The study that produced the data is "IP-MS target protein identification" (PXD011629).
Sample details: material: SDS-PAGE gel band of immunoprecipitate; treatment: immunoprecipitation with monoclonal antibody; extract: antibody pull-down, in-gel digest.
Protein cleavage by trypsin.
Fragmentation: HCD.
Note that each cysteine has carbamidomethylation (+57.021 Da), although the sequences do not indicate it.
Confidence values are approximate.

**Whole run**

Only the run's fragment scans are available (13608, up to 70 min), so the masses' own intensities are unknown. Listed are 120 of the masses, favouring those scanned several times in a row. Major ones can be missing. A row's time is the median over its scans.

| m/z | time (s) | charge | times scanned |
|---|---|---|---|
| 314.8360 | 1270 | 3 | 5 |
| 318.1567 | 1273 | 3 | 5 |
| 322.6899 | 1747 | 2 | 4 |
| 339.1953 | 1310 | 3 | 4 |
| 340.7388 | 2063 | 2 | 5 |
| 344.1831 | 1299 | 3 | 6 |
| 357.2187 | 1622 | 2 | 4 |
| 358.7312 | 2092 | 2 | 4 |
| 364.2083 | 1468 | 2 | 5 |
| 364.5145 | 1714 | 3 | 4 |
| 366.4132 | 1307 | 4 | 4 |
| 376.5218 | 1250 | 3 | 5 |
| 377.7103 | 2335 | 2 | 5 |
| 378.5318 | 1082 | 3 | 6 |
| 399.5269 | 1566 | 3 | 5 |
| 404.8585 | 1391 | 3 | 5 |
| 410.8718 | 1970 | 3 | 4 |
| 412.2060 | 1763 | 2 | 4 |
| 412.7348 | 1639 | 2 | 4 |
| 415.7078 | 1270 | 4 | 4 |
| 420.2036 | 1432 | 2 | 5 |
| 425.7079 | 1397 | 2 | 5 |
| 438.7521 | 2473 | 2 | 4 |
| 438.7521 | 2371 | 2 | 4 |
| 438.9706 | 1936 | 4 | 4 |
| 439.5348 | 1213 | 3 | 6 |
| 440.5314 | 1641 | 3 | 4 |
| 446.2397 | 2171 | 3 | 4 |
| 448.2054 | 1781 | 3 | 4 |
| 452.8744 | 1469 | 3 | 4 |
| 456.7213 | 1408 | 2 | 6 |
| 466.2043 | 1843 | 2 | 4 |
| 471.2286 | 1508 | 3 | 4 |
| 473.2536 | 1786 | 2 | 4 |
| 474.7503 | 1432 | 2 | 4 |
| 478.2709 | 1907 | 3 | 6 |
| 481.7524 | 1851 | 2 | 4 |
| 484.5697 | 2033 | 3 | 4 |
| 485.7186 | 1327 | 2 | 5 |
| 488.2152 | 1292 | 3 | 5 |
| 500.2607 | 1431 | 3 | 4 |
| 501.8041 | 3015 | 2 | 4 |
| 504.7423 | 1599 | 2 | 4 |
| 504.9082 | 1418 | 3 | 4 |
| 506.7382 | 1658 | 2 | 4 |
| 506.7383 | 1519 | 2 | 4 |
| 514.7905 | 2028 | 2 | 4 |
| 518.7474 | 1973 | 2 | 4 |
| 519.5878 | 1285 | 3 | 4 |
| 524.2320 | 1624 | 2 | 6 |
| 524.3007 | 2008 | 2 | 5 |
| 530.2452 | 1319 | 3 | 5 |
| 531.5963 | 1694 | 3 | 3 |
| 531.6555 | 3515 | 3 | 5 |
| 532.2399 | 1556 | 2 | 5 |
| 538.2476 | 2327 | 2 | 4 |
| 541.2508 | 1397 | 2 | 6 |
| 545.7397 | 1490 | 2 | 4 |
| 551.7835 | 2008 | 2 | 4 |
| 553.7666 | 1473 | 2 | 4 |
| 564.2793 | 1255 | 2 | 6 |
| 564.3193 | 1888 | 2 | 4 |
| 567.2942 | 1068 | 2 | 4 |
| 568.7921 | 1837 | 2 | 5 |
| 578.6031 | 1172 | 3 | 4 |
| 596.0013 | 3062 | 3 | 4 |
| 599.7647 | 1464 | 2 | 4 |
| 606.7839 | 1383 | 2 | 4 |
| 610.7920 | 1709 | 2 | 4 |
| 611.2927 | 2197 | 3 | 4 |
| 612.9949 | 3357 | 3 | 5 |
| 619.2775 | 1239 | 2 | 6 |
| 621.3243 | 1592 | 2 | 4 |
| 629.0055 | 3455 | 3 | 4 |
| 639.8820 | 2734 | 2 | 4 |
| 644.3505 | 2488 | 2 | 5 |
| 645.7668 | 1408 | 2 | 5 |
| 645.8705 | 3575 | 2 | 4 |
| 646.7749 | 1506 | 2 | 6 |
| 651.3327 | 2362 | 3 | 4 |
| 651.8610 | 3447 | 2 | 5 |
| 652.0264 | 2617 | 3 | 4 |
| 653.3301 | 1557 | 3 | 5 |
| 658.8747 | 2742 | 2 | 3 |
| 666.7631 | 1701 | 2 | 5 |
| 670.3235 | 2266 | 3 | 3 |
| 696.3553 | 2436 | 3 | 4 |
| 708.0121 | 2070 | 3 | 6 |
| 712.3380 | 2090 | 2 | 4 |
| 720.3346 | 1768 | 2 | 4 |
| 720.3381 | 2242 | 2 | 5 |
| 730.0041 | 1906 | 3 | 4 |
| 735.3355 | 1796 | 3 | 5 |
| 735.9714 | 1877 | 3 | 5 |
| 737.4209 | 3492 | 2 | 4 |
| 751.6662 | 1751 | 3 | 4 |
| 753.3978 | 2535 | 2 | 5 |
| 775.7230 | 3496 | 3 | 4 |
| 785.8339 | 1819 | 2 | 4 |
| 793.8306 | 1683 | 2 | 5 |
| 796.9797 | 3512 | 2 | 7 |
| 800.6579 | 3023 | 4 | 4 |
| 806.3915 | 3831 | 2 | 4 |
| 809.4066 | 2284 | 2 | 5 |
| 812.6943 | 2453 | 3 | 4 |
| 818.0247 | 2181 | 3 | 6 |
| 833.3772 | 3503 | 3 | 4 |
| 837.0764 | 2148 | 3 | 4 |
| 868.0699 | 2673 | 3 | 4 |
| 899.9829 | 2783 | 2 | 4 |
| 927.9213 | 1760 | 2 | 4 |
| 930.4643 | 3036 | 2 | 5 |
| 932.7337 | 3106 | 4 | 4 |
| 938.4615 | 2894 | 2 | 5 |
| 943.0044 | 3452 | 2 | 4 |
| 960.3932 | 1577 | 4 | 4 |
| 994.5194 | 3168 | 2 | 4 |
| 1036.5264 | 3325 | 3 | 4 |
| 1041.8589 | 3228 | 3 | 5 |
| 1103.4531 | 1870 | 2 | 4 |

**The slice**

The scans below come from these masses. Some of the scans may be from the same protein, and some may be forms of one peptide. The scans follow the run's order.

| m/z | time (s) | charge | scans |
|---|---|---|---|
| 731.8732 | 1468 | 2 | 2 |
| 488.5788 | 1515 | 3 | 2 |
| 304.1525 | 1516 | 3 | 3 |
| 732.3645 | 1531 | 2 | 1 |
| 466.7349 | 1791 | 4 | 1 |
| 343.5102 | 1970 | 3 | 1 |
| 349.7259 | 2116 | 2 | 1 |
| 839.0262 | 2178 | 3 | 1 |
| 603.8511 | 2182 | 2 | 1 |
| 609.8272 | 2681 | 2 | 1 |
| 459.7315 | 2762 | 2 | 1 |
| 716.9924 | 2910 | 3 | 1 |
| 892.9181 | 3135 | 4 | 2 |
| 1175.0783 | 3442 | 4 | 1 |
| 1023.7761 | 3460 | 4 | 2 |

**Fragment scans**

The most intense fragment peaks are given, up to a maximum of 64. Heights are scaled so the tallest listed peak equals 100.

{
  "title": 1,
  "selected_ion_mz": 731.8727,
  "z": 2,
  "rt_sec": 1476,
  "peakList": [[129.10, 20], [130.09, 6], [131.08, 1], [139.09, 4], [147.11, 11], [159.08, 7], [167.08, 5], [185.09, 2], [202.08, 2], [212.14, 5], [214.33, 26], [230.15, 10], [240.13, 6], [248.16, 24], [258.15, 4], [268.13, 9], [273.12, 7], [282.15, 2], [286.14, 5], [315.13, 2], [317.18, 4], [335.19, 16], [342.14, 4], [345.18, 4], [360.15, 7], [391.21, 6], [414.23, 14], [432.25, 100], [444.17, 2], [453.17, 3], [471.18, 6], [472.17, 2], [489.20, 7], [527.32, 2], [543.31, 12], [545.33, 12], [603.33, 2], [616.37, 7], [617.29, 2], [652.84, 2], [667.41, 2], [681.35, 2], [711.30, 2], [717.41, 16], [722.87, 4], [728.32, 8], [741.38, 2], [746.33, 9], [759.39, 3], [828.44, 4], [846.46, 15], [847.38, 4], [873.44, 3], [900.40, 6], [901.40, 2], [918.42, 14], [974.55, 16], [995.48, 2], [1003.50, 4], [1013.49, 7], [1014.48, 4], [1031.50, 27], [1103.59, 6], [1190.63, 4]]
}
Annotation:
ion	m/z
y1 +K	147.11
y2 +T	248.16
y3 +S	335.19
y4 +P	432.25
y5 +L	545.33
y6 +A	616.37
y7 +T	717.41
y8 +E	846.46
y9 +K	974.55
y10 +E	1103.59
y11 +S	1190.63
y12++ +N	652.84
y13++ +G	681.35
b2 +TG	159.08
b3 +N	273.12
b4 +S	360.15
b5 +E	489.20
b6 +K	617.29
b7 +E	746.33
b8 +T	847.38
b9 +A	918.42
b10 +L	1031.50
y1-H2O	129.10
y1-NH3	130.09
y2-H2O	230.15
y3-H2O	317.18
y4-H2O	414.23
y5-H2O	527.32
y8-H2O	828.44
b4-H2O	342.14
b5-H2O	471.18
b5-NH3	472.17
b7-H2O	728.32
b9-H2O	900.40
b9-NH3	901.40
b10-H2O	1013.49
b10-NH3	1014.48
a2	131.08
a10	1003.50
p-H2O++	722.87
internal PS-H2O	167.08
internal PS	185.09
internal NS	202.08
internal EK-H2O	240.13
internal EK	258.15
internal PST-H2O	268.13
internal PST	286.14
internal SEK	345.18
Peptide candidates:
#1 TGNSEKETALPSTK - 99%
Protein: Pre-mRNA 3'-end-processing factor FIP1 (FIP1L1, Q6UN15, Homo sapiens)

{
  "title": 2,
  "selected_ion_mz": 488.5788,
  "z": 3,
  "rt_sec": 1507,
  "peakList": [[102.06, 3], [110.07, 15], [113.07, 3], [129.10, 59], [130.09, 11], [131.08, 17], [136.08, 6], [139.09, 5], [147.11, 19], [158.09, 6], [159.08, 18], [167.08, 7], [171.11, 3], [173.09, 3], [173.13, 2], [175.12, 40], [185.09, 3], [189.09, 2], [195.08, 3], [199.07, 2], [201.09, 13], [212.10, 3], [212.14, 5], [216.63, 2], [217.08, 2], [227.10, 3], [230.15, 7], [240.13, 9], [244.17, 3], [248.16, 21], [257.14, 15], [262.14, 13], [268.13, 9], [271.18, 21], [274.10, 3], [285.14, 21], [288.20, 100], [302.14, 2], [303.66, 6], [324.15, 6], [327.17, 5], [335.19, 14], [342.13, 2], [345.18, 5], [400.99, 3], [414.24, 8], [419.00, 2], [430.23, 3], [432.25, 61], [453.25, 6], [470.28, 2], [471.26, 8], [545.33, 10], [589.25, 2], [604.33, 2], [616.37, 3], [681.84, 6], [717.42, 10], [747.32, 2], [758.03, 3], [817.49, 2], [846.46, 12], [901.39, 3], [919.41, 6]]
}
Against scan 1, the neutral mass is about 0.98 Da heavier. Recurring here: scan 1's y1, y2, y3, y4, y5, y6, y7 and y8. Moved by the same mass, divided by the ion's charge: that scan's b3 to 274.10, b7 to 747.32, b9 to 919.41, y13++ to 681.84.
Annotation:
ion	m/z
y1 +K	147.11
y2 +T	248.16
y3 +S	335.19
y4 +P	432.25
y4++	216.63
y5 +L	545.33
y6 +A	616.37
y7 +T	717.42
y8 +E	846.46
y13++	681.84
b2 +TG	159.08
b3 +N[Deamidated]	274.10
b7	747.32
b9 +TA	919.41
y1-H2O	129.10
y1-NH3	130.09
y2-H2O	230.15
y4-H2O	414.24
b9-H2O	901.39
a2	131.08
internal ETA	302.14
internal SEK-H2O	327.17
internal SEK	345.18
internal KETA	430.23
immonium E	102.06
Peptide candidates:
#1 TGN[Deamidated]SEKETALPSTK - 99%
Protein: Pre-mRNA 3'-end-processing factor FIP1 (FIP1L1, Q6UN15, Homo sapiens)

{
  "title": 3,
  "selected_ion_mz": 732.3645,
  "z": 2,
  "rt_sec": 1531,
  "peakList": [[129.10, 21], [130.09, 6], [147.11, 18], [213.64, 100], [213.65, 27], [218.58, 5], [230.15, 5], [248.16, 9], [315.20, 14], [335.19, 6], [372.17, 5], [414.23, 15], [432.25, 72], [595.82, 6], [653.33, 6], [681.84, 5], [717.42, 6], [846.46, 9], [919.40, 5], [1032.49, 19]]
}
Same neutral mass as scan 2, in a different charge state and at about the same time. Recurring here: that scan's b9, y1, y2, y3, y4, y7, y8 and y13++.
Annotation:
ion	m/z
y1 +K	147.11
y2 +T	248.16
y3 +S	335.19
y4 +P	432.25
y7 +TAL	717.42
y8 +E	846.46
y11++ +SEK	595.82
y12++ +N[Deamidated]	653.33
y13++ +G	681.84
b9	919.40
b10 +L	1032.49
y1-H2O	129.10
y1-NH3	130.09
y2-H2O	230.15
y4-H2O	414.23
Peptide candidates:
#1 TGN[Deamidated]SEKETALPSTK - 98%
Protein: Pre-mRNA 3'-end-processing factor FIP1 (FIP1L1, Q6UN15, Homo sapiens)

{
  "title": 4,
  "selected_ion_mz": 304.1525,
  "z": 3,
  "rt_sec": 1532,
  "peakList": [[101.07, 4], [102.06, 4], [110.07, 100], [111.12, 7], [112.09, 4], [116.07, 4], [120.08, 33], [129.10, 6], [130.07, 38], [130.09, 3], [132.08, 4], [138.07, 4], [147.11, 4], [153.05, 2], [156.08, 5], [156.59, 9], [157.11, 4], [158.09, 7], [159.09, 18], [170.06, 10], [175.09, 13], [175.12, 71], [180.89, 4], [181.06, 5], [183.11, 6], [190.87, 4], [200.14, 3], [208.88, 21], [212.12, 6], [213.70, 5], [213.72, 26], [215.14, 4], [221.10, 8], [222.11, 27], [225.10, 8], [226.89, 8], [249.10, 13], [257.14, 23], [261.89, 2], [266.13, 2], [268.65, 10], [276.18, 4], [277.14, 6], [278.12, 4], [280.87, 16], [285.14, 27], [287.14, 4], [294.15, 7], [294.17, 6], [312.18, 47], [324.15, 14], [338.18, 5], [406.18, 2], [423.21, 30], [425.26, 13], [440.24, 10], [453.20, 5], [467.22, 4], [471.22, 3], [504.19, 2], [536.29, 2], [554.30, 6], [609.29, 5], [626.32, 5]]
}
Annotation:
ion	m/z
y1 +R	175.12
y2 +H	312.18
y2++	156.59
b2 +HR	294.17
b3++ +M[Oxidation]	221.10
y1-H2O	157.11
y1-NH3	158.09
b2-NH3	277.14
immonium H	110.07
immonium R-NH3	112.09
Peptide candidates:
#1 HRM[Oxidation]GTHR - 85%
Protein: Isoform 5 of Exonuclease mut-7 homolog (EXD3, Q8N9H8-5, Homo sapiens)

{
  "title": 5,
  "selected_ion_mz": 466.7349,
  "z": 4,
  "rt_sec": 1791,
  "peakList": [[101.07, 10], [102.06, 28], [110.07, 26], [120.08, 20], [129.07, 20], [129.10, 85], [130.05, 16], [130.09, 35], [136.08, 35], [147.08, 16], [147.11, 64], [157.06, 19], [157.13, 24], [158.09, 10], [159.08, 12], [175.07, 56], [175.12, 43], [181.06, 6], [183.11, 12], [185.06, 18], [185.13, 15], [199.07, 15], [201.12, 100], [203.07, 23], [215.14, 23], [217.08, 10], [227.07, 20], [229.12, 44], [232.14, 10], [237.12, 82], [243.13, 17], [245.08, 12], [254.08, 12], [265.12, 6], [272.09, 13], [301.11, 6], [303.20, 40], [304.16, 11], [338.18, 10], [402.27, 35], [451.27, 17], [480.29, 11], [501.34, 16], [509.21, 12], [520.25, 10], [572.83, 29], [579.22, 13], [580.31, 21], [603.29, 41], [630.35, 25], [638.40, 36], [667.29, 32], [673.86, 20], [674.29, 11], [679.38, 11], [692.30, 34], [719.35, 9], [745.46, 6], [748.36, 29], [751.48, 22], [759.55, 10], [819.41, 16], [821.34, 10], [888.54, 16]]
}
Annotation: none made
Peptide candidates: unknown

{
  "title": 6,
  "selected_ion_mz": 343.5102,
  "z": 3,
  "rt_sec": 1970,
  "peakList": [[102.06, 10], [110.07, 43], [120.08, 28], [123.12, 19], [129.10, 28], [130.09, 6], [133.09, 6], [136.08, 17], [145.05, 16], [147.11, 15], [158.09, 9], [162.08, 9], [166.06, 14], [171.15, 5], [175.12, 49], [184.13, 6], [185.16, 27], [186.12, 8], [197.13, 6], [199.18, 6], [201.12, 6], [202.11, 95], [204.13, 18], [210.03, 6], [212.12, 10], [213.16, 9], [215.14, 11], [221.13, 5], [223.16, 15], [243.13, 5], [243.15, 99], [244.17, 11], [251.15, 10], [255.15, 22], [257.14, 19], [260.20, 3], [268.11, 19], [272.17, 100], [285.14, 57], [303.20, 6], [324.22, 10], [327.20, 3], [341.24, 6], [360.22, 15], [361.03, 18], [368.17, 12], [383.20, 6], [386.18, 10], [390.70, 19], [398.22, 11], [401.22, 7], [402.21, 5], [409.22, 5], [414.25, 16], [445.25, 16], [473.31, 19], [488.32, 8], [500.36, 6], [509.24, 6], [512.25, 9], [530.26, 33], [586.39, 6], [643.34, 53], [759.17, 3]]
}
Annotation:
ion	m/z
y1 +R	175.12
y2 +P	272.17
y3 +E	401.22
y4 +E	530.26
y5 +I	643.34
y6++ +H	390.70
b3 +TFH	386.18
y1-NH3	158.09
y2-NH3	255.15
y3-H2O	383.20
y4-H2O	512.25
b3-H2O	368.17
a2	221.13
internal FHI	398.22
internal HIEE	509.24
immonium E	102.06
immonium H	110.07
immonium F	120.08
Peptide candidates:
#1 TFHIEEPR - 99%
Protein: GPI-anchor transamidase component PIGT (PIGT, Q969N2, Homo sapiens)
Likely also present: VLIGVGK (2+, m/z 343.23): y1 147.11, y2 204.13, b2 213.16, y3 303.20, y4 360.22, y5 473.31, y6 586.39

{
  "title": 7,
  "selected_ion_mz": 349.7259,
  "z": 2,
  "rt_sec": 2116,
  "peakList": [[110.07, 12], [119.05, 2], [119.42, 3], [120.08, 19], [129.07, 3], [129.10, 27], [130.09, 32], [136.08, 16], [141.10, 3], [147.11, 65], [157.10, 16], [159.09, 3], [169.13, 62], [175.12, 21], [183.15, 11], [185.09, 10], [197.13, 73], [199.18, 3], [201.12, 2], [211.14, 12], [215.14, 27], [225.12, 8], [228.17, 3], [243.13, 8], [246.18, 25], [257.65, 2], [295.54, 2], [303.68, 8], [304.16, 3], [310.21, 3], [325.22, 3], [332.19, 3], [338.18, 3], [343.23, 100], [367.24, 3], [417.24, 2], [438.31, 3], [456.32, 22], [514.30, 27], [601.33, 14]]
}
Annotation: none made
Peptide candidates: no peptide assigned

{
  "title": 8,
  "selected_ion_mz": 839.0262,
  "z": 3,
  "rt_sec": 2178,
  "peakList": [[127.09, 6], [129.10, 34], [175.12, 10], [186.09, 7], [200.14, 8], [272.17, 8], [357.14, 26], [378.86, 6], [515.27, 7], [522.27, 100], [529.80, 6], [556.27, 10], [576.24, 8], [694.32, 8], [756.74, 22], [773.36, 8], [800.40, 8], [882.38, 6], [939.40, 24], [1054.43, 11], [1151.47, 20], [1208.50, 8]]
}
Annotation: none made
Peptide candidates: unknown

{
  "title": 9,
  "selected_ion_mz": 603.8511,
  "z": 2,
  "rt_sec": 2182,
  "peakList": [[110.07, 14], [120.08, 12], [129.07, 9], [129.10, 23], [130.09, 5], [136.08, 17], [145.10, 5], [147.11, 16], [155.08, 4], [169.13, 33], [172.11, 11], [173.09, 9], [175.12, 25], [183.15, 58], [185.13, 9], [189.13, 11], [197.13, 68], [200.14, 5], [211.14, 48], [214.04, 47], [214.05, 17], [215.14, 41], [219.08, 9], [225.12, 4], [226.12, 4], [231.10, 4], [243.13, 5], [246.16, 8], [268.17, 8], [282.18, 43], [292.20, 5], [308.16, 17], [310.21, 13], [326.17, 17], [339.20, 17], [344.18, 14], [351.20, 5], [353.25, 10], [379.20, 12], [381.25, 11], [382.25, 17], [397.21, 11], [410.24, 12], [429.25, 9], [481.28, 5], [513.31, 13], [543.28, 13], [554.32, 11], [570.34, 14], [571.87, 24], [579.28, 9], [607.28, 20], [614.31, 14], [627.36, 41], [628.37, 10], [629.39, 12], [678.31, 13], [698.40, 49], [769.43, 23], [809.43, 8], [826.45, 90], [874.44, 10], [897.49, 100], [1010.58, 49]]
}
Annotation:
ion	m/z
y1 +R	175.12
y9	769.43
y10 +G	826.45
y11 +A	897.49
y12 +L	1010.58
y13++ +P	554.32
b2 +VP	197.13
b3 +L	310.21
b4 +A	381.25
y10-NH3	809.43
b3-H2O	292.20
a2	169.13
a4	353.25
internal PLA	282.18
internal PLAG	339.20
Peptide candidates:
#1 VPLAGVAGGPGVGR - 85%
Protein: Small nuclear ribonucleoprotein-associated protein (snrpb, Q9I9E5, Danio rerio)

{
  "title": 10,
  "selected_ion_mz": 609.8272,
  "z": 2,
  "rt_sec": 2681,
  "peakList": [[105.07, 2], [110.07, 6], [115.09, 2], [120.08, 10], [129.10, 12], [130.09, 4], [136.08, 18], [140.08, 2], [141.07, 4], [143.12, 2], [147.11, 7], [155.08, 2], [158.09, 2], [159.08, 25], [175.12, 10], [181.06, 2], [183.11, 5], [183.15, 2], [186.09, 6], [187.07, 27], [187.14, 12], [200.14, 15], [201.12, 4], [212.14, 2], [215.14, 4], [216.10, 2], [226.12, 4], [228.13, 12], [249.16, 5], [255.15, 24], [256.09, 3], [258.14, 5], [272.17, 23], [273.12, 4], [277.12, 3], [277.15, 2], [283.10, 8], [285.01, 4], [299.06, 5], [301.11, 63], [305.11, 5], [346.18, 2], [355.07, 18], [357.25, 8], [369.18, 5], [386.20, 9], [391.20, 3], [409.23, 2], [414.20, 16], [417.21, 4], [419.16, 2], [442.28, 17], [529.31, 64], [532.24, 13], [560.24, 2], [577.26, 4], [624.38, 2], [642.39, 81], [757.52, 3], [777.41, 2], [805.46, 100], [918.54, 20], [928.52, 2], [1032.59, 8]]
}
Annotation:
ion	m/z
y1 +R	175.12
y2 +P	272.17
y4 +GL	442.28
y5 +S	529.31
y6 +I	642.39
y7 +Y	805.46
y8 +L	918.54
y9 +N	1032.59
b2 +DA	187.07
b3 +N	301.11
b4 +L	414.20
b5 +Y	577.26
y1-NH3	158.09
y2-NH3	255.15
y6-H2O	624.38
b3-H2O	283.10
b5-NH3	560.24
a2	159.08
a3	273.12
a4	386.20
internal IS-H2O	183.11
internal AN	186.09
internal NL-CO	200.14
internal IS	201.12
internal NL	228.13
internal LY-CO	249.16
internal ISG	258.14
internal LY	277.15
internal NLY	391.20
immonium Y	136.08
Peptide candidates:
#1 DANLYISGLPR - 99%
Protein: ELAV-like protein 1 (ELAVL1, Q15717, Homo sapiens)

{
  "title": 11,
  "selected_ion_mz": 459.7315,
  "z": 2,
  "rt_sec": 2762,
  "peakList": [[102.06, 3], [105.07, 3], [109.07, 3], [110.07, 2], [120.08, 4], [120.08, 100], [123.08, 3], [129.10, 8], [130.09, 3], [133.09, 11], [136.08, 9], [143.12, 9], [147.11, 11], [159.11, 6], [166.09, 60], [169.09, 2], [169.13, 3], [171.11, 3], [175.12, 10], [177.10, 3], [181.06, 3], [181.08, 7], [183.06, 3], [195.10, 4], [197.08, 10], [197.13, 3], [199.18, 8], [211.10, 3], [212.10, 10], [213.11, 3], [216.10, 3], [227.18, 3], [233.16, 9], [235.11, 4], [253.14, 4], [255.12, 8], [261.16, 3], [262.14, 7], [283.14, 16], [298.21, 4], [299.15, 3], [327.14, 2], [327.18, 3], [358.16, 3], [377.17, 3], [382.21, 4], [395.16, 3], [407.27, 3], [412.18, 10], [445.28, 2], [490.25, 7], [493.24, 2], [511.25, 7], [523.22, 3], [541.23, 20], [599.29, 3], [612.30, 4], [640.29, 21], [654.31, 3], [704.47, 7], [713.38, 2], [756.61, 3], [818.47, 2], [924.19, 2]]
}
Annotation:
ion	m/z
y1 +F	166.09
b2 +VP	197.13
b4 +NA	382.21
b5 +E	511.25
b6 +E	640.29
y2-H2O	261.16
b5-H2O	493.24
a2	169.13
a6	612.30
internal PN	212.10
internal PNA	283.14
internal PNAE	412.18
internal PNAEE	541.23
internal PNAEEI	654.31
immonium E	102.06
immonium F	120.08
Peptide candidates:
#1 VPNAEEIF - 99%
Protein: Threonine--tRNA ligase, mitochondrial (TARS2, Q9BW92, Homo sapiens)

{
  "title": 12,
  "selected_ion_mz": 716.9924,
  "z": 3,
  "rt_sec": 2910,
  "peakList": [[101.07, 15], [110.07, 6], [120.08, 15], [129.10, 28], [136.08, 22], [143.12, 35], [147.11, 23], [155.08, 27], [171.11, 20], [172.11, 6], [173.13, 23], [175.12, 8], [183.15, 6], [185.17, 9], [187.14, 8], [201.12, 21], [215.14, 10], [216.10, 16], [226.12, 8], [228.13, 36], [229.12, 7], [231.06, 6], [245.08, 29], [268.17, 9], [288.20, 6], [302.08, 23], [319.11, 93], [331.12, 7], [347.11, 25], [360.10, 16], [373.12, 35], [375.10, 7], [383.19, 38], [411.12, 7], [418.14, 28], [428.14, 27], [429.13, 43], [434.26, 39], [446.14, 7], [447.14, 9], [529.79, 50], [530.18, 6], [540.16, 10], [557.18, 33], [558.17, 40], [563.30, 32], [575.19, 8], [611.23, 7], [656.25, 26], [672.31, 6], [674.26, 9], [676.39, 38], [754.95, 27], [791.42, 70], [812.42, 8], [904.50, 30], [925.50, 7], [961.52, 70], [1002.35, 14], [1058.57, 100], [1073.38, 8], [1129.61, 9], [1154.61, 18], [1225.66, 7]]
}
Annotation: none made
Peptide candidates: none found

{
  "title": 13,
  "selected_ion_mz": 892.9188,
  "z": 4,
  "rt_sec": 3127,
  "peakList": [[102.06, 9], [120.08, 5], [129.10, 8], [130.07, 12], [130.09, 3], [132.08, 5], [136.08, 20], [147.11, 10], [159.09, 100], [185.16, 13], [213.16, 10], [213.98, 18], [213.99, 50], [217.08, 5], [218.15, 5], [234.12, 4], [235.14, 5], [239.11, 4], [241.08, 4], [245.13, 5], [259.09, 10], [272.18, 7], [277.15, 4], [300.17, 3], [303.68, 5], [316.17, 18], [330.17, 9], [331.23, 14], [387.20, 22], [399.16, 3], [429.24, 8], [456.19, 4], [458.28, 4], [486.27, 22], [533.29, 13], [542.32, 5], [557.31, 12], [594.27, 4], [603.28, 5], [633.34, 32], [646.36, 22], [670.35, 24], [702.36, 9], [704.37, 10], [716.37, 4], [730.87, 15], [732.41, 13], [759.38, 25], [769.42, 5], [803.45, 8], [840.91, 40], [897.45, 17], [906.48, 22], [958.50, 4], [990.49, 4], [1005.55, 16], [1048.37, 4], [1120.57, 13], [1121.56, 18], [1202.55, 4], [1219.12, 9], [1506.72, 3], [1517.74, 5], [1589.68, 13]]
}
Annotation:
ion	m/z
y1 +K	147.11
y2 +A	218.15
y3 +L	331.23
y5 +SD	533.29
y6 +H	670.35
y7 +V	769.42
y8 +H	906.48
y9 +V	1005.55
y10 +D	1120.57
y12++ +PW	702.36
y13++ +G	730.87
y14 +G	1517.74
y14++	759.38
y15++ +Y	840.91
y16++ +L	897.45
y17++ +W	990.49
b2 +LV	213.16
b4 +SE	429.24
b5 +L	542.32
b11	958.50
b13 +DE	1202.55
b16 +EEE	1589.68
y1-H2O	129.10
y1-NH3	130.09
a2	185.16
internal SE	217.08
internal EE-H2O	241.08
internal EE	259.09
internal WL-CO	272.18
internal LY	277.15
internal WL	300.17
internal SEL	330.17
internal PWD	399.16
internal GPWD	456.19
immonium E	102.06
immonium Y	136.08
immonium W	159.09
Peptide candidates:
#1 LVSELSGGTGGDEEEEWLYGGPWDVHVHSDLAK - 99%
Protein: Pre-mRNA 3'-end-processing factor FIP1 (FIP1L1, Q6UN15, Homo sapiens)

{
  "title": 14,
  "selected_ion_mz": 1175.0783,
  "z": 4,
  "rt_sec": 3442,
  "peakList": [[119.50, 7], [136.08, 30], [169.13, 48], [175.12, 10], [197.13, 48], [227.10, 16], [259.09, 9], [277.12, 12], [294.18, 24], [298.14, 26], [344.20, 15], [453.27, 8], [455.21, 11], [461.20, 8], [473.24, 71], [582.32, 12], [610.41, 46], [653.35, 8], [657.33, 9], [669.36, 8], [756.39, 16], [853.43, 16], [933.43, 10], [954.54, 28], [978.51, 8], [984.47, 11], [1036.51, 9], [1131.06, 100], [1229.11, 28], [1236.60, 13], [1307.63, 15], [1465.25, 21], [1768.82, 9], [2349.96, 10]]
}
Annotation: none made
Peptide candidates: not identified

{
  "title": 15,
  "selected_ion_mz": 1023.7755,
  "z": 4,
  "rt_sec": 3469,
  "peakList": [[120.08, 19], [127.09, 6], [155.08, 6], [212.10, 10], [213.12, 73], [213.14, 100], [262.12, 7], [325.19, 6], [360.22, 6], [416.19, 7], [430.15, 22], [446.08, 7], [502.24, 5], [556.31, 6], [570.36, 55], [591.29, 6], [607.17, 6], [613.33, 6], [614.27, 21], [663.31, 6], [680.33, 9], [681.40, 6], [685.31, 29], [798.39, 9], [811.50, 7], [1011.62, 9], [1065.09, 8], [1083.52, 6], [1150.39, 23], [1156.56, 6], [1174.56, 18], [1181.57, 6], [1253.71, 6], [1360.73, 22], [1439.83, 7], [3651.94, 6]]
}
Annotation:
ion	m/z
y3 +NVK	360.22
y5 +PL	570.36
y7 +LQ	811.50
y9 +SL	1011.62
y11 +NQ	1253.71
y13 +SV	1439.83
y20++	1065.09
b3 +FGG	262.12
b15	1174.56
y6-NH3	681.40
b15-H2O	1156.56
internal GGP	212.10
internal PLN	325.19
internal PGGFG	416.19
internal PGGIHE	591.29
immonium F	120.08
Peptide candidates:
#1 FGGFGGPGGVGGLGGPGGFGPGGYPGGIHEVSVNQSLLQPLNVK - 35%

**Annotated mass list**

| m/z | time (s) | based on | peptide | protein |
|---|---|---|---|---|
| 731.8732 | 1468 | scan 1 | TGNSEKETALPSTK | FIP1L1 |
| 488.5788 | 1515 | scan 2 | TGN[Deamidated]SEKETALPSTK | FIP1L1 |
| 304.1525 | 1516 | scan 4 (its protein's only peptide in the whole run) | HRM[Oxidation]GTHR | EXD3 (rests on one peptide) |
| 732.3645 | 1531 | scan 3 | TGN[Deamidated]SEKETALPSTK | FIP1L1 |
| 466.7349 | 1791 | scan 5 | not assigned | - |
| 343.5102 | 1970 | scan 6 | TFHIEEPR | PIGT |
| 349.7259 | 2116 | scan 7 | not assigned | - |
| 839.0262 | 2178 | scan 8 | not assigned | - |
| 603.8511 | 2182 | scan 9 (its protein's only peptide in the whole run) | VPLAGVAGGPGVGR | snrpb (rests on one peptide) |
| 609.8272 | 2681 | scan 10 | DANLYISGLPR | ELAVL1 |
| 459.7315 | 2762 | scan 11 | VPNAEEIF | TARS2 |
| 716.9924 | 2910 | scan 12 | not assigned | - |
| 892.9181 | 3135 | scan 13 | LVSELSGGTGGDEEEEWLYGGPWDVHVHSDLAK | FIP1L1 |
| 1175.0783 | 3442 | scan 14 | not assigned | - |
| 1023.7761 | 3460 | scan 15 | FGGFGGPGGVGGLGGPGGFGPGGYPGGIHEVSVNQSLLQPLNVK (only a guess) | - |

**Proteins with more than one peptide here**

- Scans 1, 2, 3 and 13: 2 peptides of Pre-mRNA 3'-end-processing factor FIP1 (FIP1L1, Q6UN15, Homo sapiens). These scans cover residues 9-41 and 241-254 of its 594 residues.